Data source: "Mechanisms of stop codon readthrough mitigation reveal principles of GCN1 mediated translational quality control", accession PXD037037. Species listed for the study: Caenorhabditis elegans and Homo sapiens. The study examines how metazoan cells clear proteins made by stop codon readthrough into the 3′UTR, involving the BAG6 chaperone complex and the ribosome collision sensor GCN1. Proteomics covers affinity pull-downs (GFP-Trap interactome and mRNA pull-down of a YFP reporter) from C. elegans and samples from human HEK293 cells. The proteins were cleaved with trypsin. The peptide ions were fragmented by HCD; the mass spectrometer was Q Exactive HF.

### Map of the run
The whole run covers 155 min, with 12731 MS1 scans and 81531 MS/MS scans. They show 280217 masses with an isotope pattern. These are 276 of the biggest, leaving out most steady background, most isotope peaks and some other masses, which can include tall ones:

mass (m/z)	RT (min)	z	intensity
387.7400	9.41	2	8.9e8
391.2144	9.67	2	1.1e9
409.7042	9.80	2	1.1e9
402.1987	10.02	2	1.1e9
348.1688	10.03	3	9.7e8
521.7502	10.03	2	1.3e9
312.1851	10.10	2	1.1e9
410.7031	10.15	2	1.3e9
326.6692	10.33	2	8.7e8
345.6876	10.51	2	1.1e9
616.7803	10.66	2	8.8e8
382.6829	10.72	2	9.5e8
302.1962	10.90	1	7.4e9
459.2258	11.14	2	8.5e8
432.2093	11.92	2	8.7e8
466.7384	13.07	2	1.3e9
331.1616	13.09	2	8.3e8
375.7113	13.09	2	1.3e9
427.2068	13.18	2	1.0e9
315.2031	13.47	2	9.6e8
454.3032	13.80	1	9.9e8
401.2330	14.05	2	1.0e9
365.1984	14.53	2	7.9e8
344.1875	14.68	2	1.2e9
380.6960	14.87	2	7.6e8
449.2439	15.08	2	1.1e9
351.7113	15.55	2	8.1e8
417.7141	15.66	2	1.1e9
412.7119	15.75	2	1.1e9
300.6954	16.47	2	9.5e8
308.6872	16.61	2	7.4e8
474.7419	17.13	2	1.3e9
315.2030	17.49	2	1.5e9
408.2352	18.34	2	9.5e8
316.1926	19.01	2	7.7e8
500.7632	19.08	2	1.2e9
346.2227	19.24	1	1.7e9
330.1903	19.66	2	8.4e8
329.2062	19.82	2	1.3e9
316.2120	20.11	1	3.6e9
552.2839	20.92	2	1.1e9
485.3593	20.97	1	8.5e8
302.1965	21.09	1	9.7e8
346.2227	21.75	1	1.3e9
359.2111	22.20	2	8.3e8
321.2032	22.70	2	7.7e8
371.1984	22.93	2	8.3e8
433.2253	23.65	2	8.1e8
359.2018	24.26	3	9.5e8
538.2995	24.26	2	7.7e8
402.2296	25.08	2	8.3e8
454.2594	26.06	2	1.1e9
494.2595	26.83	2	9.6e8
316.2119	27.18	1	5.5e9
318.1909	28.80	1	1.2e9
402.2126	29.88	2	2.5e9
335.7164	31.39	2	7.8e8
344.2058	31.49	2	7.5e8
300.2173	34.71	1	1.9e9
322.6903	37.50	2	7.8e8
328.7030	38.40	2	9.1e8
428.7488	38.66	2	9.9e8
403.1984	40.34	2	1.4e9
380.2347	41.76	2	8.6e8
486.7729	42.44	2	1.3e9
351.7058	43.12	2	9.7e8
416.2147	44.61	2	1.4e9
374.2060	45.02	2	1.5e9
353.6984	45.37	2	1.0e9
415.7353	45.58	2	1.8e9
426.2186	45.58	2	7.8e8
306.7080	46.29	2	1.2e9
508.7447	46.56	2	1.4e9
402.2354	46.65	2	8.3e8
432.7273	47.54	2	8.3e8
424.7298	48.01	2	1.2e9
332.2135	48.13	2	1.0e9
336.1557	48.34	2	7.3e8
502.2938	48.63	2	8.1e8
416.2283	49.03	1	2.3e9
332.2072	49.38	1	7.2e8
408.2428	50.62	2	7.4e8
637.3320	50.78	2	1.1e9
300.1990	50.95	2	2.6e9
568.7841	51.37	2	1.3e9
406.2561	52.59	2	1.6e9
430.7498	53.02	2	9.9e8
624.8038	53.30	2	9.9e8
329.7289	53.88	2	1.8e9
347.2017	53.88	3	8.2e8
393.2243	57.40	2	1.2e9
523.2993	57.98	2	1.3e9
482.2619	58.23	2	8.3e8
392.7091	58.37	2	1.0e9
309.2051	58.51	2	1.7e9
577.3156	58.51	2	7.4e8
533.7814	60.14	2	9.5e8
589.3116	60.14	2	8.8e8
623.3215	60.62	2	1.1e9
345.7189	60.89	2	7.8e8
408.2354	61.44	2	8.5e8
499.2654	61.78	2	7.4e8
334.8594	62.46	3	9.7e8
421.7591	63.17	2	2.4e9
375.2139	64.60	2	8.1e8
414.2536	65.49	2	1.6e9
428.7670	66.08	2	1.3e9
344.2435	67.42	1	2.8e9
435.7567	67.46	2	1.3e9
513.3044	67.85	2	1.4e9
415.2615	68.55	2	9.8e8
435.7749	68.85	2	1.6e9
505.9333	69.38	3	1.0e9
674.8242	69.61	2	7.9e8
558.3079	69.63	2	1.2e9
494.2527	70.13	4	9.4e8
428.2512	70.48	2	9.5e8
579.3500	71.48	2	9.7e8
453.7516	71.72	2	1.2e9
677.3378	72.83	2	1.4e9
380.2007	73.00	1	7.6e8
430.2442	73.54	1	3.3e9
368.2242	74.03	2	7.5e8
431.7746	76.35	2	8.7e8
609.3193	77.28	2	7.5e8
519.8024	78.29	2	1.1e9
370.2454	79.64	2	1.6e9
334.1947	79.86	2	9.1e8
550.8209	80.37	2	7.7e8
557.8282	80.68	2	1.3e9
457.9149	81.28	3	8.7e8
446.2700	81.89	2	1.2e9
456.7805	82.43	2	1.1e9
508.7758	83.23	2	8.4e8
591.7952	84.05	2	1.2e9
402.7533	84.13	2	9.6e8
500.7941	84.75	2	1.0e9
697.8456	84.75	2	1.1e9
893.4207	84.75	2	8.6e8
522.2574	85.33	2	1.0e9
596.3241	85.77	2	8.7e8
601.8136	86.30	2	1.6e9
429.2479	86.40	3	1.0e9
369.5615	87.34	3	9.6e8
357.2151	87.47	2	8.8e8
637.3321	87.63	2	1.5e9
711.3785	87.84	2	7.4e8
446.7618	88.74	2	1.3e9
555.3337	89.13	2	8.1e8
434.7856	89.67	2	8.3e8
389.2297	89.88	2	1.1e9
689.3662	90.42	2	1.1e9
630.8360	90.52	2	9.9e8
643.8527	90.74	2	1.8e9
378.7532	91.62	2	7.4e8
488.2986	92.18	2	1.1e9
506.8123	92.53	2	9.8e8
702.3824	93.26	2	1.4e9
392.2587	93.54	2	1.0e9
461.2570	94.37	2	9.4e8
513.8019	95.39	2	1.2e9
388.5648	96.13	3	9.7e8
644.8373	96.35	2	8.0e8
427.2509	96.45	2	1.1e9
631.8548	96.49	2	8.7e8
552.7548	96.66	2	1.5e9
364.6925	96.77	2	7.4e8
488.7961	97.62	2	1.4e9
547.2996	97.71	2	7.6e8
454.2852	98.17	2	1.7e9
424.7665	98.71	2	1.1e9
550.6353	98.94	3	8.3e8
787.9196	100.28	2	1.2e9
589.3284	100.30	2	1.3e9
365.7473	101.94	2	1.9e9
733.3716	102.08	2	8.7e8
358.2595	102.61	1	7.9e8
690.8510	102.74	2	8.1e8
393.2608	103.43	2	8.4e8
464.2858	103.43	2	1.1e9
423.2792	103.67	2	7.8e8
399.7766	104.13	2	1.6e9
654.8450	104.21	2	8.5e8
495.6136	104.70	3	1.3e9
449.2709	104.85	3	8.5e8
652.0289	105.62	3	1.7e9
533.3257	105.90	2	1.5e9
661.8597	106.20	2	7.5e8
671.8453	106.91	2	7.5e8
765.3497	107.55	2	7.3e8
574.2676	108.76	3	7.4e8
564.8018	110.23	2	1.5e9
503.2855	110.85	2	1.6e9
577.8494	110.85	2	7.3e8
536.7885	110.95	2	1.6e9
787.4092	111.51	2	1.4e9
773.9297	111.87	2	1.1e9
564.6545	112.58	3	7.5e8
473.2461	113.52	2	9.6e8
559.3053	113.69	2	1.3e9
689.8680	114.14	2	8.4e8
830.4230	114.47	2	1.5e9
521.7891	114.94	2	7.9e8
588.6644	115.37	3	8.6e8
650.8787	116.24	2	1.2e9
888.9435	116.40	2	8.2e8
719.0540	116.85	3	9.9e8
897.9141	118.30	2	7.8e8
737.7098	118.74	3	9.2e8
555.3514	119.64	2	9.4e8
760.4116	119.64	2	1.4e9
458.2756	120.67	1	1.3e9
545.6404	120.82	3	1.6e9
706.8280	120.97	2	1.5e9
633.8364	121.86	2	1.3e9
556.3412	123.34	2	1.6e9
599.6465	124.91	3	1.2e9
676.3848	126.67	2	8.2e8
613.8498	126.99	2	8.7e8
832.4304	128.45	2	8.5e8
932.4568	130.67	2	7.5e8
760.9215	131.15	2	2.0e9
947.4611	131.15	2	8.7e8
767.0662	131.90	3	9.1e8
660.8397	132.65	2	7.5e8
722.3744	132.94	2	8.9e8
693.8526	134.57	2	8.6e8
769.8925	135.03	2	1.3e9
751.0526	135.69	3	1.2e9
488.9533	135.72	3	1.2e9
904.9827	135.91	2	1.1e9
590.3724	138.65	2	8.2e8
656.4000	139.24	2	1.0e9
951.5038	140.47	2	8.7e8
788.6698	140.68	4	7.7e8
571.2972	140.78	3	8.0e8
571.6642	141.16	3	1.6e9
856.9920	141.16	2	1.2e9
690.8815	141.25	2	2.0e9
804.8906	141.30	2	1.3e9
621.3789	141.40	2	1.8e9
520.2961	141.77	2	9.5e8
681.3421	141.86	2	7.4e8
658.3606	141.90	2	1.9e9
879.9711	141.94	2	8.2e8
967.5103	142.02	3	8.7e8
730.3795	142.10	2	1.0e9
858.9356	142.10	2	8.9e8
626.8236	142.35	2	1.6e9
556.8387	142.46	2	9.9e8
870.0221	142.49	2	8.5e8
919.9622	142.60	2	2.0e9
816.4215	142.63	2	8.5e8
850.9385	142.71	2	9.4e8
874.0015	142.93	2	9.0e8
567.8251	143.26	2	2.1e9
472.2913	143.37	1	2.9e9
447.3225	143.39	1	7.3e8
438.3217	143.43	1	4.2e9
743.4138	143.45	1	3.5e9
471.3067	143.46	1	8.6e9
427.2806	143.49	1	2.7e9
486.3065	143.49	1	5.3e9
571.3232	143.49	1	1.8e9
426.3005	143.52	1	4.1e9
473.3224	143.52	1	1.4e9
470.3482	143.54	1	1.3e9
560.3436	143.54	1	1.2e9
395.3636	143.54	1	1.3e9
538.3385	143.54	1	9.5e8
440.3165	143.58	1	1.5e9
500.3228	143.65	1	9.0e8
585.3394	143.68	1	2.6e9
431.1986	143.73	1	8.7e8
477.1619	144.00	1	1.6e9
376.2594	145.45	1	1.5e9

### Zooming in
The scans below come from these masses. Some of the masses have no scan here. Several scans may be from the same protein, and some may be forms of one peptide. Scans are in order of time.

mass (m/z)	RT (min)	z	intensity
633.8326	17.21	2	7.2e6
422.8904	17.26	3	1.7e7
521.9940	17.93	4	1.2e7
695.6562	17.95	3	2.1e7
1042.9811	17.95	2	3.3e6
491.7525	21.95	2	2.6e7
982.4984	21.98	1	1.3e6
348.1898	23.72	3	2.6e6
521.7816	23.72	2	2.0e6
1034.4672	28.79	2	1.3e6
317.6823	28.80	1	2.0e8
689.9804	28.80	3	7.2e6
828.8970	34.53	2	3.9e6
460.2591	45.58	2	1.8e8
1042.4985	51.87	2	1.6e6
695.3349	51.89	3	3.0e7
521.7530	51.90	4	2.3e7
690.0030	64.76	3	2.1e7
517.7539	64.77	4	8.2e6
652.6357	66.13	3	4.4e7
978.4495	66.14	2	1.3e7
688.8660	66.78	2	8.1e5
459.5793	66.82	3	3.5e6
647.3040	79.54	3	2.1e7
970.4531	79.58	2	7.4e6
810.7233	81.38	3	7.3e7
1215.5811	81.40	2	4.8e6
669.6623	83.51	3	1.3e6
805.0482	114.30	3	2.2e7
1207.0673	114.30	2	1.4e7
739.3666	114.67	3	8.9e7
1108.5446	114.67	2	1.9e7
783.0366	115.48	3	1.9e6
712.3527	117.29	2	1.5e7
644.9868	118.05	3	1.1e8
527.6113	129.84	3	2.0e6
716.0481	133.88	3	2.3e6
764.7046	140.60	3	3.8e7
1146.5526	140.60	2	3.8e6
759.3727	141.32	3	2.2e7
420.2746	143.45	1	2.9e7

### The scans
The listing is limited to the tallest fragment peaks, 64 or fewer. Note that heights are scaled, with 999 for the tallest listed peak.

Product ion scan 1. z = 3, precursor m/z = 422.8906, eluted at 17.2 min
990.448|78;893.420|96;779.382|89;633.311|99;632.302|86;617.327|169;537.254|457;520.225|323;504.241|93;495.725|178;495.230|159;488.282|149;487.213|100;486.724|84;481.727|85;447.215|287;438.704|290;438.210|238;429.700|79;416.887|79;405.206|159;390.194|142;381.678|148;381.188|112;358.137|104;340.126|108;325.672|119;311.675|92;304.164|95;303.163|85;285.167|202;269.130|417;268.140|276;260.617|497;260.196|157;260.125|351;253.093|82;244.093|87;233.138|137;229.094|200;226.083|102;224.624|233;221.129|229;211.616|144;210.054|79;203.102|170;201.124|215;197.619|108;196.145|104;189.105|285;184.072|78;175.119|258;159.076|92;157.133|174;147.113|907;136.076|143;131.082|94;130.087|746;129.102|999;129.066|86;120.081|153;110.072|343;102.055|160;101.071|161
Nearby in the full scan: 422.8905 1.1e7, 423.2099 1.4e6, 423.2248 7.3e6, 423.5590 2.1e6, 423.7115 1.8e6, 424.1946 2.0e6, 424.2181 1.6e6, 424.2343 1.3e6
Interpretation: QRHDLENNLK
Probability: 99%
Source protein: Myosin-4 (unc-54, P02566)
Fragment annotation: {"147.113": "y1", "260.196": "y2", "488.282": "y4", "617.327": "y5", "285.167": "b2", "211.616": "b3++", "537.254": "b4", "269.130": "b4++", "325.672": "b5++", "779.382": "b6", "390.194": "b6++", "893.420": "b7", "447.215": "b7++", "504.241": "b8++", "129.102": "y1-H2O", "130.087": "y1-NH3", "268.140": "b2-NH3", "203.102": "b3-NH3++", "520.225": "b4-NH3", "260.125": "b4-H2O++", "260.617": "b4-NH3++", "633.311": "b5-NH3", "381.188": "b6-H2O++", "381.678": "b6-NH3++", "438.210": "b7-H2O++", "438.704": "b7-NH3++", "990.448": "b8-NH3", "495.230": "b8-H2O++", "495.725": "b8-NH3++", "101.071": "a1", "416.887": "p-H2O+++", "226.083": "int EN-H2O", "229.094": "int NN", "244.093": "int EN", "253.093": "int HD", "340.126": "int ENN-H2O", "358.137": "int ENN", "102.055": "Imm-E", "110.072": "Imm-H"}

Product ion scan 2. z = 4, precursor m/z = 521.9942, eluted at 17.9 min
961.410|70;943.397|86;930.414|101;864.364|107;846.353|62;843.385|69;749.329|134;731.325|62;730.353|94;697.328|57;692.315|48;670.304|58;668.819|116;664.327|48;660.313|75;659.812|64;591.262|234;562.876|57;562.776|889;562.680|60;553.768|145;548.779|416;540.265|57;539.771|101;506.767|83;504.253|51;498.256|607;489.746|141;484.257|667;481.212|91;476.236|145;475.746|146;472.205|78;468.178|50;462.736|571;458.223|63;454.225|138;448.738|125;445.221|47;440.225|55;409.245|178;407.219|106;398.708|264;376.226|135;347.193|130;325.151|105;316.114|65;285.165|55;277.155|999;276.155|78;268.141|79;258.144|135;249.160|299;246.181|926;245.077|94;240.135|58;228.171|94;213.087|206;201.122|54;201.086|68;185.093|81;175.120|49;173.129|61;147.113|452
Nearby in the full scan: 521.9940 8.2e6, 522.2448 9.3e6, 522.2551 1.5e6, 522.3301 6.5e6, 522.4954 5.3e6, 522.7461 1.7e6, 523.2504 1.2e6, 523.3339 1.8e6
Interpretation: QRPREEQAEPDGTDEAEK
Probability: 99%
Source protein: Myosin-4 (unc-54, P02566)
Fragment annotation: {"147.113": "y1", "276.155": "y2", "347.193": "y3", "476.236": "y4", "591.262": "y5", "692.315": "y6", "749.329": "y7", "864.364": "y8", "961.410": "y9", "481.212": "y9++", "285.165": "b2", "398.708": "b6++", "462.736": "b7++", "498.256": "b8++", "562.776": "b9++", "668.819": "b11++", "697.328": "b12++", "258.144": "y2-H2O", "458.223": "y4-H2O", "731.325": "y7-H2O", "846.353": "y8-H2O", "943.397": "y9-H2O", "472.205": "y9-H2O++", "268.141": "b2-NH3", "454.225": "b7-NH3++", "489.746": "b8-NH3++", "553.768": "b9-H2O++", "659.812": "b11-H2O++", "185.093": "int PD-CO", "201.086": "int AE", "213.087": "int PD", "245.077": "int DE", "316.114": "int DEA", "660.313": "b11-H2O++ isotope"}

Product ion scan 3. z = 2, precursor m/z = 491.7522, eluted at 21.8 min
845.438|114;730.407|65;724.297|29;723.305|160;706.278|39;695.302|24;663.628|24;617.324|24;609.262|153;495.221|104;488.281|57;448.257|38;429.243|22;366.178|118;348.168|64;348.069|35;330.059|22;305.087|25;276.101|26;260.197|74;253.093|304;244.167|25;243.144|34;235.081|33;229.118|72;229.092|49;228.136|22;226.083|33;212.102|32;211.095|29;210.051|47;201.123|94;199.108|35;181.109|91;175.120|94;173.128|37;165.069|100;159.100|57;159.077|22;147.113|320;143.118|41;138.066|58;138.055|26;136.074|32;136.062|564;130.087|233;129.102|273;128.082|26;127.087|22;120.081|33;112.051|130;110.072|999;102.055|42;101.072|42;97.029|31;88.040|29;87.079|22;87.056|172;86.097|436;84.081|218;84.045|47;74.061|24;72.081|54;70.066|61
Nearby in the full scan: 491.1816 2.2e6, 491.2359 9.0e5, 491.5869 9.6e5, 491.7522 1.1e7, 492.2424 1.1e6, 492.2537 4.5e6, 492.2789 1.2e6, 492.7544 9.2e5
Relative to scan 1, the neutral mass is about 284.16 Da lighter. Recurring here: scan 1's y1, y2, y4 and y5. Moved by the same mass: that scan's b4 to 253.093 (b2 here), b6 to 495.221 (b4 here), b7 to 609.262 (b5 here).
Interpretation: HDLENNLK
Probability: 99%
Source protein: Myosin-4 (unc-54, P02566)
Fragment annotation: {"147.113": "y1", "260.197": "y2", "488.281": "y4", "617.324": "y5", "730.407": "y6", "845.438": "y7", "253.093": "b2", "366.178": "b3", "495.221": "b4", "609.262": "b5", "723.305": "b6", "129.102": "y1-H2O", "130.087": "y1-NH3", "235.081": "b2-H2O", "348.168": "b3-H2O", "706.278": "b6-NH3", "201.123": "int DL-CO", "228.136": "int NL", "229.092": "int NN", "229.118": "int DL", "84.045": "Imm-E-H2O", "84.081": "Imm-K-NH3", "86.097": "Imm-L/I", "87.056": "Imm-N", "88.040": "Imm-D", "102.055": "Imm-E", "110.072": "Imm-H"}

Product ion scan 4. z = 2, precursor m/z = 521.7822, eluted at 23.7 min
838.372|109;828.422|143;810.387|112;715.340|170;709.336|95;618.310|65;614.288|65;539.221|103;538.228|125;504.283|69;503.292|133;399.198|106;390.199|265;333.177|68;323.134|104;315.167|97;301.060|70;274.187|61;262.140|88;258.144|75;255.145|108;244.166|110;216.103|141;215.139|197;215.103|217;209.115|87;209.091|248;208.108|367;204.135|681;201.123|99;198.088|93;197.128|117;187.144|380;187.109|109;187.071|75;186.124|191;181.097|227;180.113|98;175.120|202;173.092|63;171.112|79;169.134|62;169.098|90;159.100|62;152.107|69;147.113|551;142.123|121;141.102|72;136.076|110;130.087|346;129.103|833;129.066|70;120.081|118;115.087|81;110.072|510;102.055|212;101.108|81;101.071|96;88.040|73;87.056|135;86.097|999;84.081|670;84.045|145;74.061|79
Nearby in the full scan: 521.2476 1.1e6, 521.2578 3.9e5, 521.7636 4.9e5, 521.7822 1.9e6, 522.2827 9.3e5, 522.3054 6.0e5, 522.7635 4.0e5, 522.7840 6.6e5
Interpretation: LTLTNTHDK
Probability: 90%
Next best: LTITNTHDK 5%
Mass alone cannot separate the I and L versions.
Source protein: Major sperm protein (CELE_F36H12.3, O76719)
Fragment annotation under the best match: {"147.113": "y1", "262.140": "y2", "399.198": "y3", "614.288": "y5", "715.340": "y6", "828.422": "y7", "215.139": "b2", "129.103": "y1-H2O", "130.087": "y1-NH3", "197.128": "b2-H2O", "187.144": "a2", "74.061": "Imm-T", "84.081": "Imm-K-NH3", "86.097": "Imm-L/I", "87.056": "Imm-N", "88.040": "Imm-D", "101.108": "Imm-K", "110.072": "Imm-H"}

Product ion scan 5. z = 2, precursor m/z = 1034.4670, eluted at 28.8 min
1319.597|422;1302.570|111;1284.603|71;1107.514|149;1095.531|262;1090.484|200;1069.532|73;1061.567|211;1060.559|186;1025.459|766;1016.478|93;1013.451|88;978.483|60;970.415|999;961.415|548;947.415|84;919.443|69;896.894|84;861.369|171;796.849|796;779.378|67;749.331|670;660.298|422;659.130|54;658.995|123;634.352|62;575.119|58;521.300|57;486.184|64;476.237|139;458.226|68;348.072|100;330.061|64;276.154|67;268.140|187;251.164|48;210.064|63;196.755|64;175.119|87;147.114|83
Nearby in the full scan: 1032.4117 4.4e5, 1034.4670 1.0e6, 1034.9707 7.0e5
Against scan 2, this peptide measures about 17.03 Da lighter. The peaks in common include scan 2's y1, y2, y4, y7 and y9. Shifted by that mass, divided by the ion's charge: that scan's b2 to 268.140, b11++ to 660.298.
Interpretation: (-17.03)-QRPREEQAEPDGTDEAEK
Probability: 99%
Source protein: Myosin-4 (unc-54, P02566)
Fragment annotation: {"147.114": "y1", "276.154": "y2", "476.237": "y4", "749.331": "y7", "961.415": "y9", "268.140": "b2", "521.300": "b4", "779.378": "b6", "978.483": "b8", "1107.514": "b9", "1319.597": "b11", "660.298": "b11++", "796.849": "b14++", "861.369": "b15++", "896.894": "b16++", "458.226": "y4-H2O", "1090.484": "b9-NH3", "1302.570": "b11-NH3", "1025.459": "p-H2O++", "486.184": "int PDGTD"}

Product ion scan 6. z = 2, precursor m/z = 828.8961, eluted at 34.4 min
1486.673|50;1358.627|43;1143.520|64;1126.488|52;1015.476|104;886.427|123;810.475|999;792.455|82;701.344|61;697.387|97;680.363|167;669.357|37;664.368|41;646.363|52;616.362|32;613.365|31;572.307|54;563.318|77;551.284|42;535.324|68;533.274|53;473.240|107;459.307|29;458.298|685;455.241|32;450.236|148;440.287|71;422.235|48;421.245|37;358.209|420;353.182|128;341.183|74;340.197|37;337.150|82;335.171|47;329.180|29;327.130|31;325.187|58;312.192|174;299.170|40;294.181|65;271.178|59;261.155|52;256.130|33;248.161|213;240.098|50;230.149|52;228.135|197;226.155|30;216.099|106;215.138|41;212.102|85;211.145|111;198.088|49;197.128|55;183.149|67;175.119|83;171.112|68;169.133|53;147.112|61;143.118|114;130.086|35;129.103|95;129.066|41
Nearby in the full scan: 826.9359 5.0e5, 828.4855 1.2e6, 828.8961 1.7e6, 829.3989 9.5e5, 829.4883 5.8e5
Interpretation: AVGASQQEGGAEVDPNK
Probability: 99%
Source protein: Myosin-4 (unc-54, P02566)
Fragment annotation: {"147.112": "y1", "261.155": "y2", "358.209": "y3", "473.240": "y4", "572.307": "y5", "701.344": "y6", "886.427": "y9", "1015.476": "y10", "1143.520": "y11", "1358.627": "y13", "1486.673": "y15", "171.112": "b2", "228.135": "b3", "299.170": "b4", "129.103": "y1-H2O", "130.086": "y1-NH3", "340.197": "y3-H2O", "341.183": "y3-NH3", "1126.488": "y11-NH3", "143.118": "a2", "271.178": "a4", "198.088": "int GAS-H2O", "216.099": "int GAS", "327.130": "int DPN"}

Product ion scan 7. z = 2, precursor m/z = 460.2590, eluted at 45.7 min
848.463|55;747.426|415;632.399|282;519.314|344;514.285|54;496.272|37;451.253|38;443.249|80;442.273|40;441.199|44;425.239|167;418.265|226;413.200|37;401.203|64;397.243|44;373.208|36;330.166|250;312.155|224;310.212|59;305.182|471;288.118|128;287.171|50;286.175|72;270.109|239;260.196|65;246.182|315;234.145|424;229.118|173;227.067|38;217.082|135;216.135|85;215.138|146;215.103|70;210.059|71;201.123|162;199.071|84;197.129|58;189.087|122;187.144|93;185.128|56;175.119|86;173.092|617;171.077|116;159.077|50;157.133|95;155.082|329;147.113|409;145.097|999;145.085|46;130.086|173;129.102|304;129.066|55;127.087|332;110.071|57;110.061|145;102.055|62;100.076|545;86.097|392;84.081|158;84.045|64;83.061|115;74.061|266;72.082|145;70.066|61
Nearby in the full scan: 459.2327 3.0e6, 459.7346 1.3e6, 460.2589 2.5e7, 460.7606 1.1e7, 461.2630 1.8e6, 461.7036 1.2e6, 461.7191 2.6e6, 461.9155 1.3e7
Interpretation: ATDLTLASK
Probability: 99%
Source protein: Myosin-4 (unc-54, P02566)
Fragment annotation: {"147.113": "y1", "234.145": "y2", "305.182": "y3", "418.265": "y4", "519.314": "y5", "632.399": "y6", "747.426": "y7", "173.092": "b2", "288.118": "b3", "401.203": "b4", "129.102": "y1-H2O", "130.086": "y1-NH3", "216.135": "y2-H2O", "287.171": "y3-H2O", "201.123": "y4-NH3++", "155.082": "b2-H2O", "270.109": "b3-H2O", "145.097": "a2", "373.208": "a4", "451.253": "p-H2O++", "157.133": "int LA-CO", "159.077": "int AS", "185.128": "int LA", "187.144": "int LT-CO", "189.087": "int TD-CO", "197.129": "int LT-H2O", "199.071": "int TD-H2O", "215.138": "int LT", "217.082": "int TD", "229.118": "int DL", "286.175": "int TLA", "312.155": "int TDL-H2O", "330.166": "int TDL", "443.249": "int DLTL", "74.061": "Imm-T", "84.081": "Imm-K-NH3", "86.097": "Imm-L/I"}

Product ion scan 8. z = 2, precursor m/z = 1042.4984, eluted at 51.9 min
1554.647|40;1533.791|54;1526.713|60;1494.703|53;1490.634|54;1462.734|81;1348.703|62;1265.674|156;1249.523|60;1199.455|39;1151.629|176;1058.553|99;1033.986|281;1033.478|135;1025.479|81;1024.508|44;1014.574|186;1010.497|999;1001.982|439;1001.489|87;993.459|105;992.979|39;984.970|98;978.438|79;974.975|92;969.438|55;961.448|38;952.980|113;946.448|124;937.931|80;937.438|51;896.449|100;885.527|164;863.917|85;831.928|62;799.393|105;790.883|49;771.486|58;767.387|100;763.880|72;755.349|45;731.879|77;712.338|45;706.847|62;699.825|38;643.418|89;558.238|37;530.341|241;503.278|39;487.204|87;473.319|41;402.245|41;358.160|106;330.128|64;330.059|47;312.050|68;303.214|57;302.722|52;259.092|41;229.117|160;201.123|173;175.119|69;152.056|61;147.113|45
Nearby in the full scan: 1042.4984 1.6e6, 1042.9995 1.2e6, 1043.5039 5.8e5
Interpretation: DLEEANM(+15.99)NHENQLGGLRK
Probability: 99%
Source protein: Myosin-4 (unc-54, P02566)
Fragment annotation: {"147.113": "y1", "303.214": "y2", "473.319": "y4", "530.341": "y5", "643.418": "y6", "771.486": "y7", "885.527": "y8", "1014.574": "y9", "1151.629": "y10", "1265.674": "y11", "706.847": "y12++", "763.880": "y13++", "799.393": "y14++", "863.917": "y15++", "984.970": "y17++", "229.117": "b2", "358.160": "b3", "487.204": "b4", "558.238": "b5", "1199.455": "b10", "1554.647": "b13", "969.438": "b17++", "1348.703": "y12-CH4SO", "731.879": "y13-CH4SO++", "1533.791": "y14-CH4SO", "790.883": "y14-NH3++", "952.980": "y17-CH4SO++", "201.123": "a2", "1010.497": "p-CH4SO++", "1033.478": "p-H2O++", "1033.986": "p-NH3++", "259.092": "int EE", "330.128": "int EEA"}

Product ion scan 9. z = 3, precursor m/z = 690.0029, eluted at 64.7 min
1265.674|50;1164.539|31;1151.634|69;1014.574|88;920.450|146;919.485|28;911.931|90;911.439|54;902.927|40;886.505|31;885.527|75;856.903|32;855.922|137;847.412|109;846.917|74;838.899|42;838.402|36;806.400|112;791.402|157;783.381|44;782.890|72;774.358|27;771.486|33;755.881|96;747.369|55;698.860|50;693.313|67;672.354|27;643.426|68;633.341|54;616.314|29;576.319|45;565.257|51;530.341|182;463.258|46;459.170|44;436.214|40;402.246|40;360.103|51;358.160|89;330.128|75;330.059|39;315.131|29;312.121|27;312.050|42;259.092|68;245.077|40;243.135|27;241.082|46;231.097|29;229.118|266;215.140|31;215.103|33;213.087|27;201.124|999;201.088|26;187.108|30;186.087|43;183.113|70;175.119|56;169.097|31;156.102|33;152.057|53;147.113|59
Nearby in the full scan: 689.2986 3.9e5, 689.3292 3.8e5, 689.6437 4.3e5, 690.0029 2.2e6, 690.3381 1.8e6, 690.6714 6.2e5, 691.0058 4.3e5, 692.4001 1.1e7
Relative to scan 8, the neutral mass is about 16.00 Da lighter. The peaks in common include that scan's y1, y5, y6, y7, y8, y9, y10 and y11. Moved by the same mass, divided by the ion's charge: scan 8's y12++ to 698.860, y13++ to 755.881, y14++ to 791.402, y15++ to 855.922.
Interpretation: DLEEANMNHENQLGGLRK
Probability: 99%
Source protein: Myosin-4 (unc-54, P02566)
Fragment annotation: {"147.113": "y1", "530.341": "y5", "643.426": "y6", "771.486": "y7", "885.527": "y8", "1014.574": "y9", "1151.634": "y10", "576.319": "y10++", "1265.674": "y11", "633.341": "y11++", "698.860": "y12++", "755.881": "y13++", "791.402": "y14++", "855.922": "y15++", "920.450": "y16++", "229.118": "b2", "358.160": "b3", "747.369": "y13-NH3++", "782.890": "y14-NH3++", "846.917": "y15-H2O++", "847.412": "y15-NH3++", "911.439": "y16-H2O++", "911.931": "y16-NH3++", "201.124": "a2", "186.087": "int AN", "201.088": "int EA", "215.140": "int LE-CO", "231.097": "int EE-CO", "241.082": "int EE-H2O", "243.135": "int LE", "259.092": "int EE", "312.121": "int EEA-H2O", "315.131": "int EAN", "330.128": "int EEA"}

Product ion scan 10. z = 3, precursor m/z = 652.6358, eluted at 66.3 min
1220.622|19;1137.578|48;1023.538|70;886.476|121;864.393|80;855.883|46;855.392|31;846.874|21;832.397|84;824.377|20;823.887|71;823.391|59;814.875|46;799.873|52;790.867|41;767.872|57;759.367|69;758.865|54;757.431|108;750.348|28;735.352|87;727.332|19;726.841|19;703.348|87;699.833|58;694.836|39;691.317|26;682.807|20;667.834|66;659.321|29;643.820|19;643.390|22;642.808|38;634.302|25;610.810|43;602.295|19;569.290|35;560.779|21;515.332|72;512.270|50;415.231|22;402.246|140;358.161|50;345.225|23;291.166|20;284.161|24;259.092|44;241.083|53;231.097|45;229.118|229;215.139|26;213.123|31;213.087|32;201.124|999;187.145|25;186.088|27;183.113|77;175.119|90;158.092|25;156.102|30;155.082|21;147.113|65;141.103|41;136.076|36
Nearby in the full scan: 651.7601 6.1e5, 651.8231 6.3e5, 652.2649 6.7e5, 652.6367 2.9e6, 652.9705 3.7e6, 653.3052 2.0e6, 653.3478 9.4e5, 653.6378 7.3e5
Against scan 8, the neutral mass is about 128.10 Da lighter. Shared peaks include that scan's b2 and b3. Moved by the same mass: scan 8's y2 to 175.119 (y1 here), y4 to 345.225 (y3 here), y5 to 402.246 (y4 here), y6 to 515.332 (y5 here), y7 to 643.390 (y6 here).
Interpretation: DLEEANM(+15.99)NHENQLGGLR
Probability: 99%
Source protein: Myosin-4 (unc-54, P02566)
Fragment annotation: {"175.119": "y1", "345.225": "y3", "402.246": "y4", "515.332": "y5", "643.390": "y6", "757.431": "y7", "886.476": "y8", "1023.538": "y9", "512.270": "y9++", "1137.578": "y10", "569.290": "y10++", "642.808": "y11++", "699.833": "y12++", "735.352": "y13++", "799.873": "y14++", "864.393": "y15++", "229.118": "b2", "358.161": "b3", "158.092": "y1-NH3", "560.779": "y10-NH3++", "1220.622": "y11-CH4SO", "610.810": "y11-CH4SO++", "634.302": "y11-NH3++", "667.834": "y12-CH4SO++", "691.317": "y12-NH3++", "703.348": "y13-CH4SO++", "726.841": "y13-NH3++", "767.872": "y14-CH4SO++", "790.867": "y14-H2O++", "832.397": "y15-CH4SO++", "855.392": "y15-H2O++", "855.883": "y15-NH3++", "201.124": "a2", "186.088": "int AN", "231.097": "int EE-CO", "241.083": "int EE-H2O", "259.092": "int EE"}

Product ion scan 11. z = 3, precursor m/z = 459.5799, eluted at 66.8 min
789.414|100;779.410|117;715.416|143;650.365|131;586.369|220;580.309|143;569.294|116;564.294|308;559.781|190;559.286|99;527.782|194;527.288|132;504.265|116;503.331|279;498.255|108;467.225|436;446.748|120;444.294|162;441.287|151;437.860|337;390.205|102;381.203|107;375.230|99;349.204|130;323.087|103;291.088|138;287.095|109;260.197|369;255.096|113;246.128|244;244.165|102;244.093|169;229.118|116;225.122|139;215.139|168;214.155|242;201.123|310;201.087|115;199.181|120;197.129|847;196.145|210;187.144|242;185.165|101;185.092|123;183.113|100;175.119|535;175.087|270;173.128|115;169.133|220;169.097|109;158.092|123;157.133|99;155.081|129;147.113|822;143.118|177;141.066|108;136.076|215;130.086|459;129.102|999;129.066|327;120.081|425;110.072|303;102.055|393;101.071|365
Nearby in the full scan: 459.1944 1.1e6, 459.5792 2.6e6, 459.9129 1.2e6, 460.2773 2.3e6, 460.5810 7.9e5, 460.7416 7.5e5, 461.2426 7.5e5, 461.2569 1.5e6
Interpretation: QIQDLEM(+15.99)SLRK
Probability: 99%
Source protein: Myosin-4 (unc-54, P02566)
Fragment annotation: {"147.113": "y1", "503.331": "y4", "650.365": "y5", "779.410": "y6", "390.205": "y6++", "446.748": "y7++", "504.265": "y8++", "129.102": "y1-H2O", "130.086": "y1-NH3", "586.369": "y5-CH4SO", "715.416": "y6-CH4SO", "381.203": "y6-H2O++", "559.286": "y9-H2O++", "559.781": "y9-NH3++", "225.122": "b2-NH3", "467.225": "b4-H2O", "580.309": "b5-H2O", "101.071": "a1", "214.155": "a2", "102.055": "Imm-E"}

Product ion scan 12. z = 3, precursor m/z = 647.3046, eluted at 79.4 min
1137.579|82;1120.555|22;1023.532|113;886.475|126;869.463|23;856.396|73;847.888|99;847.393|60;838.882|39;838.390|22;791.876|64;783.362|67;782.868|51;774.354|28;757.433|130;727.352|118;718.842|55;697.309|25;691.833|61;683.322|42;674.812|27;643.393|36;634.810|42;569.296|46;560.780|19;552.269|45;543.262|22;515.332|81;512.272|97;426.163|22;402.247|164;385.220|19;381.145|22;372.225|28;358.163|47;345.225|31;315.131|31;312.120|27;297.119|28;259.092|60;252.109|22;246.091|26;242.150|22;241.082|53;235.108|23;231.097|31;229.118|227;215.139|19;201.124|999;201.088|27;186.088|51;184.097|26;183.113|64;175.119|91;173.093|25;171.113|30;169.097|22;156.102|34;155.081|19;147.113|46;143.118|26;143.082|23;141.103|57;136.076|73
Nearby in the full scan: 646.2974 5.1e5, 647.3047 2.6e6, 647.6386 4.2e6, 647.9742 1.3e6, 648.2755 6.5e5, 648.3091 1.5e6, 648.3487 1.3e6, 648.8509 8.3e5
Against scan 10, the neutral mass is about 15.99 Da lighter. Recurring here: that scan's y5, y6, y7, y8, y9, y9++, y10 and y10++. Moved by the same mass, divided by the ion's charge: that scan's y11++ to 634.810, y12++ to 691.833, y13++ to 727.352, y14++ to 791.876, y15++ to 856.396.
Interpretation: DLEEANMNHENQLGGLR
Probability: 99%
Source protein: Myosin-4 (unc-54, P02566)
Fragment annotation: {"175.119": "y1", "345.225": "y3", "402.247": "y4", "515.332": "y5", "643.393": "y6", "757.433": "y7", "886.475": "y8", "1023.532": "y9", "512.272": "y9++", "1137.579": "y10", "569.296": "y10++", "634.810": "y11++", "691.833": "y12++", "727.352": "y13++", "791.876": "y14++", "856.396": "y15++", "229.118": "b2", "358.163": "b3", "385.220": "y4-NH3", "1120.555": "y10-NH3", "560.780": "y10-NH3++", "683.322": "y12-NH3++", "718.842": "y13-NH3++", "782.868": "y14-H2O++", "783.362": "y14-NH3++", "847.393": "y15-H2O++", "847.888": "y15-NH3++", "201.124": "a2", "143.118": "int LG-CO", "171.113": "int LG", "173.093": "int EA-CO", "186.088": "int AN", "201.088": "int EA", "231.097": "int EE-CO", "241.082": "int EE-H2O", "242.150": "int QL", "246.091": "int NM", "252.109": "int NH", "259.092": "int EE", "297.119": "int EAN-H2O", "315.131": "int EAN"}

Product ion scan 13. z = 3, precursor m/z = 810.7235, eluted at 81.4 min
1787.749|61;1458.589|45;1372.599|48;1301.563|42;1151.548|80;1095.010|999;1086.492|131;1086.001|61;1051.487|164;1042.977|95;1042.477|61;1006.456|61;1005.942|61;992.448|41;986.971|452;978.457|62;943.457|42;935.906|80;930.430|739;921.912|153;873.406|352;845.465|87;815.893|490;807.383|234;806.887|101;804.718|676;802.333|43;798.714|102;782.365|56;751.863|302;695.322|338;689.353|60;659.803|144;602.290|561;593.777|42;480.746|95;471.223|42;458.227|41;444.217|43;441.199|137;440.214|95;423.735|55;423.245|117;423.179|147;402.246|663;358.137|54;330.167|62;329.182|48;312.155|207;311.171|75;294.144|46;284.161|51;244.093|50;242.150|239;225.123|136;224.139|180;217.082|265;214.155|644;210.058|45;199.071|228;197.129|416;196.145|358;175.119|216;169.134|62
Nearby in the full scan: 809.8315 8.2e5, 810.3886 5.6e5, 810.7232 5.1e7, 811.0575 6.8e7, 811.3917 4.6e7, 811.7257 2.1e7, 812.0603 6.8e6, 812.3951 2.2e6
Interpretation: QLSELNDQLADNEDRTADVQR
Probability: 99%
Source protein: Myosin-4 (unc-54, P02566)
Fragment annotation: {"175.119": "y1", "402.246": "y3", "689.353": "y6", "845.465": "y7", "480.746": "y8++", "602.290": "y10++", "659.803": "y11++", "695.322": "y12++", "751.863": "y13++", "815.893": "y14++", "873.406": "y15++", "930.430": "y16++", "986.971": "y17++", "1051.487": "y18++", "1095.010": "y19++", "1151.548": "y20++", "242.150": "b2", "329.182": "b3", "458.227": "b4", "943.457": "y8-NH3", "593.777": "y10-NH3++", "1301.563": "y11-NH3", "1372.599": "y12-NH3", "806.887": "y14-H2O++", "807.383": "y14-NH3++", "978.457": "y17-NH3++", "1042.477": "y18-H2O++", "1042.977": "y18-NH3++", "1086.001": "y19-H2O++", "1086.492": "y19-NH3++", "224.139": "b2-H2O", "225.123": "b2-NH3", "311.171": "b3-H2O", "312.155": "b3-NH3", "440.214": "b4-H2O", "441.199": "b4-NH3", "782.365": "b7-H2O", "214.155": "a2", "804.718": "p-H2O+++", "199.071": "int SE-H2O", "217.082": "int SE", "244.093": "int DQ", "330.167": "int LSE", "358.137": "int NDQ", "444.217": "int DRTA", "471.223": "int LNDQ"}

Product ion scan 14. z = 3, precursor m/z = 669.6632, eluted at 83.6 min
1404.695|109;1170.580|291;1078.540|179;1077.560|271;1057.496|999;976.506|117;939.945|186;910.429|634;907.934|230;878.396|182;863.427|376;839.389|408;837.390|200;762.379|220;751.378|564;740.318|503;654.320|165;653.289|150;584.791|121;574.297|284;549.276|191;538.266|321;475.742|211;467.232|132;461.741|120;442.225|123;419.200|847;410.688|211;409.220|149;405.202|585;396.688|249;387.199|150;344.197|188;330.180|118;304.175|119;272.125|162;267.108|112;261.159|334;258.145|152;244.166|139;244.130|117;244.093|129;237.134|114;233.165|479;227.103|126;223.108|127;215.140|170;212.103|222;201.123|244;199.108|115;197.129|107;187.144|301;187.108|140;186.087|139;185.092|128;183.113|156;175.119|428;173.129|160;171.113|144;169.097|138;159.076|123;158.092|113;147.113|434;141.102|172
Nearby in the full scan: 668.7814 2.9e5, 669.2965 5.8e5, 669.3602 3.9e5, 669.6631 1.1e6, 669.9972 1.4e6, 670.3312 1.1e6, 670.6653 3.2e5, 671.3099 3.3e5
Interpretation: KTEM(+15.99)PPHLFAVSDEAYR
Probability: 99%
Source protein: Myosin-4 (unc-54, P02566)
Fragment annotation: {"175.119": "y1", "409.220": "y3", "538.266": "y4", "653.289": "y5", "740.318": "y6", "839.389": "y7", "910.429": "y8", "1057.496": "y9", "1170.580": "y10", "654.320": "y11++", "1404.695": "y12", "751.378": "y13++", "939.945": "y16++", "837.390": "b7", "419.200": "b7++", "475.742": "b8++", "549.276": "b9++", "584.791": "b10++", "158.092": "y1-NH3", "410.688": "b7-NH3++", "467.232": "b8-NH3++", "907.934": "b16-H2O++", "169.097": "int VS-H2O", "171.113": "int AV", "187.108": "int VS", "233.165": "int LF-CO", "258.145": "int AVS", "261.159": "int LF"}

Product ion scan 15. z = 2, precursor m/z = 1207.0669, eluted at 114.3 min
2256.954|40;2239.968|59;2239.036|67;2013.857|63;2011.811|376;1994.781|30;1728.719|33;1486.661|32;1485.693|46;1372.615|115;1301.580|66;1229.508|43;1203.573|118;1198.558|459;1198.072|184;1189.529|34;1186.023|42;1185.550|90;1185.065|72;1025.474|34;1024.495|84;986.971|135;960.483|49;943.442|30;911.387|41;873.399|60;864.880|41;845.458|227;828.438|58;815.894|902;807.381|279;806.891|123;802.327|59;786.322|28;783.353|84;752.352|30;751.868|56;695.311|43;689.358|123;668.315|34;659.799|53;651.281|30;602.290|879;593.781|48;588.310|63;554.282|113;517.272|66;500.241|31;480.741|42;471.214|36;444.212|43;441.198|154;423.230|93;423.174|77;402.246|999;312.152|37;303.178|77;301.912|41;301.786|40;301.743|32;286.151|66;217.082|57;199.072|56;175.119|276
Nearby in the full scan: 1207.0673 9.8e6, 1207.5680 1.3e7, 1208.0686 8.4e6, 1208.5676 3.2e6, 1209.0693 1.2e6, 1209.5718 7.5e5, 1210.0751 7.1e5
Relative to scan 13, the neutral mass is about 17.03 Da lighter. The peaks in common include that scan's y6, y7, y10++, y11++, y13++, y14++, y15++ and y17++. Moved by the same mass: that scan's b3 to 312.152, b4 to 441.198.
Interpretation: (-17.03)-QLSELNDQLADNEDRTADVQR
Probability: 99%
Source protein: Myosin-4 (unc-54, P02566)
Fragment annotation: {"175.119": "y1", "303.178": "y2", "402.246": "y3", "517.272": "y4", "588.310": "y5", "689.358": "y6", "845.458": "y7", "960.483": "y8", "1203.573": "y10", "602.290": "y10++", "659.799": "y11++", "751.868": "y13++", "815.894": "y14++", "873.399": "y15++", "986.971": "y17++", "312.152": "b3", "441.198": "b4", "554.282": "b5", "783.353": "b7", "1024.495": "b9", "286.151": "y2-NH3", "500.241": "y4-NH3", "828.438": "y7-NH3", "1185.550": "y10-H2O", "593.781": "y10-NH3++", "1301.580": "y11-NH3", "1372.615": "y12-NH3", "1485.693": "y13-NH3", "806.891": "y14-H2O++", "807.381": "y14-NH3++", "1198.558": "p-NH3++", "199.072": "int SE-H2O", "217.082": "int SE", "444.212": "int SELN"}

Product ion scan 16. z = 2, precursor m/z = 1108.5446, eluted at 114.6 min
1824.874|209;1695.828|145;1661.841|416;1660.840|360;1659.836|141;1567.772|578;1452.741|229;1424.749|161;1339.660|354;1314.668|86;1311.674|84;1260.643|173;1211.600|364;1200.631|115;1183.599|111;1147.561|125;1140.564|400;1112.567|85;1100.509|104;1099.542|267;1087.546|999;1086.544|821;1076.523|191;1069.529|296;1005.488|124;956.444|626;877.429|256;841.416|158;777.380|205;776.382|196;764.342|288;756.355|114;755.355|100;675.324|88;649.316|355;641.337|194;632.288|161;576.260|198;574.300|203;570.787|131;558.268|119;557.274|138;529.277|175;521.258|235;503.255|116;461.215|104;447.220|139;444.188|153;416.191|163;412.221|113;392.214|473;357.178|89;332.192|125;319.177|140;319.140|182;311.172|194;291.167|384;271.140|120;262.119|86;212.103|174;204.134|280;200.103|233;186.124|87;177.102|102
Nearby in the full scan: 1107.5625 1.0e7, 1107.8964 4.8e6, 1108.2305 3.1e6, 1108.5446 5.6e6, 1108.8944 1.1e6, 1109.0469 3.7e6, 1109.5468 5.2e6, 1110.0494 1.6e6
Interpretation: AQAVRDAEDLAAQLDQETSGK
Probability: 99%
Source protein: Myosin-4 (unc-54, P02566)
Fragment annotation: {"204.134": "y2", "291.167": "y3", "392.214": "y4", "521.258": "y5", "649.316": "y6", "764.342": "y7", "877.429": "y8", "1005.488": "y9", "1076.523": "y10", "1147.561": "y11", "1260.643": "y12", "200.103": "b2", "271.140": "b3", "641.337": "b6", "841.416": "b8", "956.444": "b9", "1069.529": "b10", "1140.564": "b11", "570.787": "b11++", "1211.600": "b12", "1339.660": "b13", "1452.741": "b14", "1567.772": "b15", "1695.828": "b16", "1824.874": "b17", "186.124": "y2-H2O", "632.288": "y6-NH3", "1112.567": "a11", "1311.674": "a13", "1424.749": "a14", "1099.542": "p-H2O++", "357.178": "int QLD"}

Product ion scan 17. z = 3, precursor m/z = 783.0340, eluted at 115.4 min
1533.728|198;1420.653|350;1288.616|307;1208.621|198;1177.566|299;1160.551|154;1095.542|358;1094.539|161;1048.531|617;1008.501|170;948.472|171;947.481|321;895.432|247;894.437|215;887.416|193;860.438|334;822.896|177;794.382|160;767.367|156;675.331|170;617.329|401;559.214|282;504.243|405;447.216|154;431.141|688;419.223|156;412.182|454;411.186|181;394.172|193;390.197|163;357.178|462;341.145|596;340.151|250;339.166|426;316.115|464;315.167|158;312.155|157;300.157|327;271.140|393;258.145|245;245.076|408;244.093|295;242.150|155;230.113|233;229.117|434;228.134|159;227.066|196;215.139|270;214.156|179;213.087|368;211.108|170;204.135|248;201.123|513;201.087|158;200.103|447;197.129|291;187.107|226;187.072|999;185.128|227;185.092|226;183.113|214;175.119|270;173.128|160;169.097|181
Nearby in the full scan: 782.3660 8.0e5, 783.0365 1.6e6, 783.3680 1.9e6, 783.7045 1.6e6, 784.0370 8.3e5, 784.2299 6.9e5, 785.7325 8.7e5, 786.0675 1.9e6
Interpretation: DAEDLAAQLDQETSGK(+58.01)LNNEK
Probability: 70%
Next best: none of these 30%
Source protein: Myosin-4 (unc-54, P02566), if the peptide is right
Fragment annotation: {"390.197": "y3", "504.243": "y4", "617.329": "y5", "860.438": "y7", "947.481": "y8", "1048.531": "y9", "1177.566": "y10", "1420.653": "y12", "1533.728": "y13", "767.367": "y13++", "187.072": "b2", "316.115": "b3", "431.141": "b4", "258.145": "y2-H2O", "300.157": "y5-H2O++", "1160.551": "y10-NH3", "1288.616": "y11-NH3", "822.896": "y14-NH3++", "271.140": "int AAQ", "357.178": "int QLD"}

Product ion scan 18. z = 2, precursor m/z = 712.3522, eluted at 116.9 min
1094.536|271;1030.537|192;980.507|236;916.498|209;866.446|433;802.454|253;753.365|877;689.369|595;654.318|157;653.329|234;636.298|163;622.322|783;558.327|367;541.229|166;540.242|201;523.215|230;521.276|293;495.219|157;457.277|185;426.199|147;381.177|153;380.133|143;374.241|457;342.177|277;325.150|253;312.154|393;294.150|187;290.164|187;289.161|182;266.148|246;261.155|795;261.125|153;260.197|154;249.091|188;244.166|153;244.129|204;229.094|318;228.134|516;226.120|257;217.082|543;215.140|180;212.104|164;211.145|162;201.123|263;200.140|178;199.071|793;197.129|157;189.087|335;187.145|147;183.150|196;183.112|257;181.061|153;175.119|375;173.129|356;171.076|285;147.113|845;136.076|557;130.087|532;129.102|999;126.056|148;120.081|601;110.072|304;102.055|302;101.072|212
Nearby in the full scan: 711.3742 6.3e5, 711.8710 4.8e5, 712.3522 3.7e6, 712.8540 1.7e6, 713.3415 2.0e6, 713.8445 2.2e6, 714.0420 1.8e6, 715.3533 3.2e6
Interpretation: ESLNNLMTM(+15.99)LNK
Probability: 99%
Source protein: Myosin-4 (unc-54, P02566)
Fragment annotation: {"147.113": "y1", "261.155": "y2", "374.241": "y3", "521.276": "y4", "622.322": "y5", "753.365": "y6", "866.446": "y7", "1094.536": "y9", "217.082": "b2", "129.102": "y1-H2O", "130.087": "y1-NH3", "244.129": "y2-NH3", "457.277": "y4-CH4SO", "558.327": "y5-CH4SO", "689.369": "y6-CH4SO", "802.454": "y7-CH4SO", "916.498": "y8-CH4SO", "1030.537": "y9-CH4SO", "199.071": "b2-H2O", "312.154": "b3-H2O", "426.199": "b4-H2O", "540.242": "b5-H2O", "541.229": "b5-NH3", "653.329": "b6-H2O", "654.318": "b6-NH3", "102.055": "a1", "189.087": "a2", "173.129": "int SL-CO", "183.112": "int SL-H2O", "200.140": "int LN-CO", "201.123": "int SL", "228.134": "int LN", "229.094": "int NN", "249.091": "int TM(+15.99)", "261.125": "int M(+15.99)L", "342.177": "int LNN", "380.133": "int MTM(+15.99)"}

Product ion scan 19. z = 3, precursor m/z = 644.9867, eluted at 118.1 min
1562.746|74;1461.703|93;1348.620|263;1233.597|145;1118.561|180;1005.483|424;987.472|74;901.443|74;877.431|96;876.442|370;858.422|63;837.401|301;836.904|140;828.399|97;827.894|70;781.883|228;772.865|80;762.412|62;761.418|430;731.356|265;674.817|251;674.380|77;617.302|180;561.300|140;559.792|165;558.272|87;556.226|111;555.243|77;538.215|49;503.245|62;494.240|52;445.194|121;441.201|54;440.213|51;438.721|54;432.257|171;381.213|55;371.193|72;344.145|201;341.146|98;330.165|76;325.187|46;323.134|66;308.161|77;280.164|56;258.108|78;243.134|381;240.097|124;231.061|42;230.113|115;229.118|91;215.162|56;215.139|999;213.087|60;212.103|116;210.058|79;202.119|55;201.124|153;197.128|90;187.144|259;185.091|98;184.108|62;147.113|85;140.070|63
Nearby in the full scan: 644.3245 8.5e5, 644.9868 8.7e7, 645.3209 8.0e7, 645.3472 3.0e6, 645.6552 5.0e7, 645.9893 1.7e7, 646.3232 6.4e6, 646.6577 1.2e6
Interpretation: LEQTLDDLEDSLEREK
Probability: 99%
Source protein: Myosin-4 (unc-54, P02566)
Fragment annotation: {"147.113": "y1", "432.257": "y3", "561.300": "y4", "674.380": "y5", "761.418": "y6", "381.213": "y6++", "876.442": "y7", "438.721": "y7++", "1005.483": "y8", "503.245": "y8++", "1118.561": "y9", "559.792": "y9++", "1233.597": "y10", "617.302": "y10++", "1348.620": "y11", "674.817": "y11++", "1461.703": "y12", "731.356": "y12++", "1562.746": "y13", "781.883": "y13++", "243.134": "b2", "371.193": "b3", "858.422": "y7-H2O", "987.472": "y8-H2O", "494.240": "y8-H2O++", "836.904": "y14-H2O++", "837.401": "y14-NH3++", "215.139": "a2", "201.124": "int SL", "202.119": "int QT-CO", "212.103": "int QT-H2O", "229.118": "int LD", "230.113": "int QT", "231.061": "int DD", "240.097": "int EQ-H2O", "258.108": "int EQ", "330.165": "int TLD", "344.145": "int LDD", "445.194": "int TLDD"}

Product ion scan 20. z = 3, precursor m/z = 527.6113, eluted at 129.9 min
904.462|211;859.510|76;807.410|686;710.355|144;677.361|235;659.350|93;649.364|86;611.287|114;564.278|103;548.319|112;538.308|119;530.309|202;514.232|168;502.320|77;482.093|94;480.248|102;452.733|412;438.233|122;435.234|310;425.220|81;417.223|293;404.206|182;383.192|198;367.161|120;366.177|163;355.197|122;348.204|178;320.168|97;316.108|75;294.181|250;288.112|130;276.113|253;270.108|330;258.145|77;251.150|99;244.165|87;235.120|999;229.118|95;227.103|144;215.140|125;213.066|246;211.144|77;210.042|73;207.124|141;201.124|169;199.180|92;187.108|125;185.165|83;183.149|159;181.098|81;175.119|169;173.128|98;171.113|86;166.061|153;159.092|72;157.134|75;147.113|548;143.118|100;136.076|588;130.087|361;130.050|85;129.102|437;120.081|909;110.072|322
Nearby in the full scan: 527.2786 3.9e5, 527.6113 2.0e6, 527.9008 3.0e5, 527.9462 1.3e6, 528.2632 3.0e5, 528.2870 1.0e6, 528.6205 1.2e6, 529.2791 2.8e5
Interpretation: PHISIEPPGDLMFK
Probability: 99%
Source protein: Major sperm protein (CELE_F36H12.3, O76719)
Fragment annotation: {"147.113": "y1", "294.181": "y2", "425.220": "y3", "538.308": "y4", "710.355": "y6", "807.410": "y7", "404.206": "y7++", "904.462": "y8", "452.733": "y8++", "235.120": "b2", "348.204": "b3", "435.234": "b4", "548.319": "b5", "677.361": "b6", "129.102": "y1-H2O", "130.087": "y1-NH3", "417.223": "b4-H2O", "530.309": "b5-H2O", "659.350": "b6-H2O", "207.124": "a2", "649.364": "a6", "173.128": "int IS-CO", "201.124": "int IS", "227.103": "int EP", "229.118": "int DL", "251.150": "int HI", "270.108": "int PGD", "367.161": "int PPGD", "383.192": "int PGDL", "480.248": "int PPGDL", "514.232": "int PGDLM", "611.287": "int PPGDLM", "110.072": "Imm-H", "120.081": "Imm-F"}

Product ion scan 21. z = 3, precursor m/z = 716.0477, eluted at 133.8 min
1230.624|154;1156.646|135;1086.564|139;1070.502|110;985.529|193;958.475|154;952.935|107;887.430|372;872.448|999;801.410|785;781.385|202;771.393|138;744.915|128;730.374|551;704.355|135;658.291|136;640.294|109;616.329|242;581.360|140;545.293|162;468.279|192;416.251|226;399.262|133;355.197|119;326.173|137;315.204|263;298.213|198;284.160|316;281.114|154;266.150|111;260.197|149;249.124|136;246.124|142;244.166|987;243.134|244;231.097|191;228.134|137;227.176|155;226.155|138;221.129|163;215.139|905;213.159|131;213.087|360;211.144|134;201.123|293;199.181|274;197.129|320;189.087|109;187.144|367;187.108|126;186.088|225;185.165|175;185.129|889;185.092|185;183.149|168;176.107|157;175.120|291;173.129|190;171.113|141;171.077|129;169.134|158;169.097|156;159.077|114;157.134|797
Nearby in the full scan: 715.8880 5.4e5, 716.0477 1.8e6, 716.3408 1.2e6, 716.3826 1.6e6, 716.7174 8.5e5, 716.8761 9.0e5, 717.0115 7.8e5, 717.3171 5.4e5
Interpretation: ALLTSLSTEGSTLAANAETAPK
Probability: 99%
Source protein: Transcription factor TFIIIC triple barrel domain-containing protein (C43E11.12, H2KYW4)
Fragment annotation: {"244.166": "y2", "315.204": "y3", "416.251": "y4", "545.293": "y5", "616.329": "y6", "730.374": "y7", "801.410": "y8", "872.448": "y9", "985.529": "y10", "1230.624": "y13", "185.129": "b2", "298.213": "b3", "399.262": "b4", "226.155": "y2-H2O", "468.279": "b5-H2O", "157.134": "a2", "169.097": "int AP", "171.077": "int TS-H2O", "173.129": "int SL-CO", "186.088": "int AN", "187.144": "int LT-CO", "189.087": "int TS", "197.129": "int LT-H2O", "199.181": "int LL-CO", "201.123": "int SL", "213.087": "int TE-H2O", "215.139": "int LT", "227.176": "int LL", "231.097": "int TE"}

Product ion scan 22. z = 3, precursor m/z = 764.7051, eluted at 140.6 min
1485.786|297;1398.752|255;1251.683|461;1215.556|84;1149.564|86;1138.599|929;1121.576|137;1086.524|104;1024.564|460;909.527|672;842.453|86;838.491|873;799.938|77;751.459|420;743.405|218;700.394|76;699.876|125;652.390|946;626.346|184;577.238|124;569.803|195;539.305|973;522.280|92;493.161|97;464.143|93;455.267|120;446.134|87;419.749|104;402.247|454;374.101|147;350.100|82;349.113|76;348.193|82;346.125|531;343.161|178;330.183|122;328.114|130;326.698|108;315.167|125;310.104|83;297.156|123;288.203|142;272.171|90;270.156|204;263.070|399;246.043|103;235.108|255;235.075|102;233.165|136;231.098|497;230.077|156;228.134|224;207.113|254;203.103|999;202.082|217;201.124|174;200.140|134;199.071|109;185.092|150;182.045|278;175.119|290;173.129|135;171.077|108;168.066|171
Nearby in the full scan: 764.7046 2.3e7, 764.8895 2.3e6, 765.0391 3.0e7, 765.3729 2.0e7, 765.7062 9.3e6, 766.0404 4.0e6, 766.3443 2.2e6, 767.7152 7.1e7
Interpretation: TEDM(+15.99)SNLSFLNDASVLHNLR
Probability: 99%
Source protein: Myosin-4 (unc-54, P02566)
Fragment annotation: {"175.119": "y1", "288.203": "y2", "402.247": "y3", "539.305": "y4", "270.156": "y4++", "652.390": "y5", "326.698": "y5++", "751.459": "y6", "838.491": "y7", "419.749": "y7++", "909.527": "y8", "455.267": "y8++", "1024.564": "y9", "1138.599": "y10", "569.803": "y10++", "1251.683": "y11", "626.346": "y11++", "1398.752": "y12", "699.876": "y12++", "1485.786": "y13", "799.938": "y14++", "231.098": "b2", "346.125": "b3", "493.161": "b4", "522.280": "y4-NH3", "1121.576": "y10-NH3", "328.114": "b3-H2O", "203.103": "a2", "173.129": "int LS-CO", "200.140": "int NL-CO", "201.124": "int LS", "202.082": "int SN", "207.113": "int SF-CO", "228.134": "int NL", "230.077": "int ND", "235.075": "int M(+15.99)S", "235.108": "int SF", "263.070": "int DM(+15.99)", "297.156": "int SNL-H2O", "315.167": "int SNL", "330.183": "int LSF-H2O", "343.161": "int LND", "348.193": "int LSF", "350.100": "int DM(+15.99)S", "464.143": "int DM(+15.99)SN"}

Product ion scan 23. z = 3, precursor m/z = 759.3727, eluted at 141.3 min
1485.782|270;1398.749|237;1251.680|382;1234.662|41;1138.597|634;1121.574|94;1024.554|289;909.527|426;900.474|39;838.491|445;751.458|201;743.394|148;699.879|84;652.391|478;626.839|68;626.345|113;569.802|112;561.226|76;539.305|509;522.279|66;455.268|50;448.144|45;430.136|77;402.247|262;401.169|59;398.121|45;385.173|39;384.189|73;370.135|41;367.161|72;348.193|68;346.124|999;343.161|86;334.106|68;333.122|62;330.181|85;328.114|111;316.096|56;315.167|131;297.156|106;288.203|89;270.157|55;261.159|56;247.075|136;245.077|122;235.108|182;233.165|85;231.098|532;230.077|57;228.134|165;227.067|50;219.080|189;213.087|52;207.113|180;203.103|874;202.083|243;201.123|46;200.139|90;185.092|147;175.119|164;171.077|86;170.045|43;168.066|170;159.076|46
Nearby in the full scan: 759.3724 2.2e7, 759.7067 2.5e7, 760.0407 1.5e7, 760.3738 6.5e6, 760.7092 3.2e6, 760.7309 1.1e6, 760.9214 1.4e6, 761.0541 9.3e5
Compared with scan 22, the neutral mass is about 16.00 Da lighter. Shared peaks include that scan's y9, y10, y10++, y11, y11++, y12, y12++ and y13.
Interpretation: TEDMSNLSFLNDASVLHNLR
Probability: 99%
Source protein: Myosin-4 (unc-54, P02566)
Fragment annotation: {"175.119": "y1", "288.203": "y2", "402.247": "y3", "539.305": "y4", "270.157": "y4++", "652.391": "y5", "751.458": "y6", "838.491": "y7", "909.527": "y8", "455.268": "y8++", "1024.554": "y9", "1138.597": "y10", "569.802": "y10++", "1251.680": "y11", "626.345": "y11++", "1398.749": "y12", "699.879": "y12++", "1485.782": "y13", "743.394": "y13++", "900.474": "y16++", "231.098": "b2", "346.124": "b3", "522.279": "y4-NH3", "1121.574": "y10-NH3", "1234.662": "y11-NH3", "213.087": "b2-H2O", "328.114": "b3-H2O", "203.103": "a2", "159.076": "int AS", "200.139": "int NL-CO", "201.123": "int LS", "202.083": "int SN", "207.113": "int SF-CO", "219.080": "int MS", "227.067": "int ED-H2O", "228.134": "int NL", "230.077": "int ND", "233.165": "int FL-CO", "235.108": "int SF", "245.077": "int ED", "247.075": "int DM", "261.159": "int FL", "297.156": "int SNL-H2O", "315.167": "int SNL", "316.096": "int DMS-H2O", "330.181": "int LSF-H2O", "333.122": "int MSN", "334.106": "int DMS", "343.161": "int LND", "348.193": "int LSF"}

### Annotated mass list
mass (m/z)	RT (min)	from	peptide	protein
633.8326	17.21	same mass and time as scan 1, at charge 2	QRHDLENNLK	unc-54
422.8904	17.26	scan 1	QRHDLENNLK	unc-54
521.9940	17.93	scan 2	QRPREEQAEPDGTDEAEK	unc-54
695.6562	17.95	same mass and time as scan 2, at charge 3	QRPREEQAEPDGTDEAEK	unc-54
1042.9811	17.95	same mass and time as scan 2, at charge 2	QRPREEQAEPDGTDEAEK	unc-54
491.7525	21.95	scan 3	HDLENNLK	unc-54
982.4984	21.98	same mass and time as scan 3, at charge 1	HDLENNLK	unc-54
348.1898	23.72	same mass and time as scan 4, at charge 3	LTLTNTHDK	Major sperm protein (O76719)
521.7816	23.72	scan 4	LTLTNTHDK	Major sperm protein (O76719)
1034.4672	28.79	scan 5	(-17.03)-QRPREEQAEPDGTDEAEK	unc-54
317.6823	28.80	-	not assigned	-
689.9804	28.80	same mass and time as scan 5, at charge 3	(-17.03)-QRPREEQAEPDGTDEAEK	unc-54
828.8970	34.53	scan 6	AVGASQQEGGAEVDPNK	unc-54
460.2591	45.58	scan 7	ATDLTLASK	unc-54
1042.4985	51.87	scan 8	DLEEANM(+15.99)NHENQLGGLRK	unc-54
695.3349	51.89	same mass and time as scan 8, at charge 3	DLEEANM(+15.99)NHENQLGGLRK	unc-54
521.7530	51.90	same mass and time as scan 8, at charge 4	DLEEANM(+15.99)NHENQLGGLRK	unc-54
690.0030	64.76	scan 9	DLEEANMNHENQLGGLRK	unc-54
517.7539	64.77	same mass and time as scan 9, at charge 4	DLEEANMNHENQLGGLRK	unc-54
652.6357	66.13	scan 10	DLEEANM(+15.99)NHENQLGGLR	unc-54
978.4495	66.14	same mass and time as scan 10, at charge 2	DLEEANM(+15.99)NHENQLGGLR	unc-54
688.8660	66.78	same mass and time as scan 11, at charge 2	QIQDLEM(+15.99)SLRK	unc-54
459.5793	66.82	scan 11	QIQDLEM(+15.99)SLRK	unc-54
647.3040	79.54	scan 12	DLEEANMNHENQLGGLR	unc-54
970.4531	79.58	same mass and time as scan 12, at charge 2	DLEEANMNHENQLGGLR	unc-54
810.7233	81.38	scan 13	QLSELNDQLADNEDRTADVQR	unc-54
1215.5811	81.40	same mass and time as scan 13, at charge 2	QLSELNDQLADNEDRTADVQR	unc-54
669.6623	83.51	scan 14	KTEM(+15.99)PPHLFAVSDEAYR	unc-54
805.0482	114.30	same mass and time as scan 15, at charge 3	(-17.03)-QLSELNDQLADNEDRTADVQR	unc-54
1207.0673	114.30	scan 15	(-17.03)-QLSELNDQLADNEDRTADVQR	unc-54
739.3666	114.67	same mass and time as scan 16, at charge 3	AQAVRDAEDLAAQLDQETSGK	unc-54
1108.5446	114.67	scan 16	AQAVRDAEDLAAQLDQETSGK	unc-54
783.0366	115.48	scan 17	DAEDLAAQLDQETSGK(+58.01)LNNEK (uncertain)	unc-54, if the peptide is right
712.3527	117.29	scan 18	ESLNNLMTM(+15.99)LNK	unc-54
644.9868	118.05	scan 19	LEQTLDDLEDSLEREK	unc-54
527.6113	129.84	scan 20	PHISIEPPGDLMFK	Major sperm protein (O76719)
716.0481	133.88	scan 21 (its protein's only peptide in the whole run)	ALLTSLSTEGSTLAANAETAPK	C43E11.12 (rests on one peptide)
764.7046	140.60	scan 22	TEDM(+15.99)SNLSFLNDASVLHNLR	unc-54
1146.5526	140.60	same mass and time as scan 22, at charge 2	TEDM(+15.99)SNLSFLNDASVLHNLR	unc-54
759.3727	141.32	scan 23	TEDMSNLSFLNDASVLHNLR	unc-54
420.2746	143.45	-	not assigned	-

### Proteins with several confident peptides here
- Scans 1, 2, 3, 5, 6, 7, 8, 9, 10, 11, 12, 13, 14, 15, 16, 18, 19, 22 and 23: 14 peptides of Myosin-4 (unc-54, P02566). These scans cover residues 83-102, 143-159, 193-209, 364-381, 542-550, 660-671, 927-947, 962-972, 1036-1051, 1081-1090, 1186-1203 and 1231-1251 of its 1963 residues. Scan 17 may belong here too.
- Scans 4 and 20: 2 peptides of Major sperm protein (CELE_F36H12.3, O76719). These scans cover residues 225-238 and 247-255 of its 335 residues.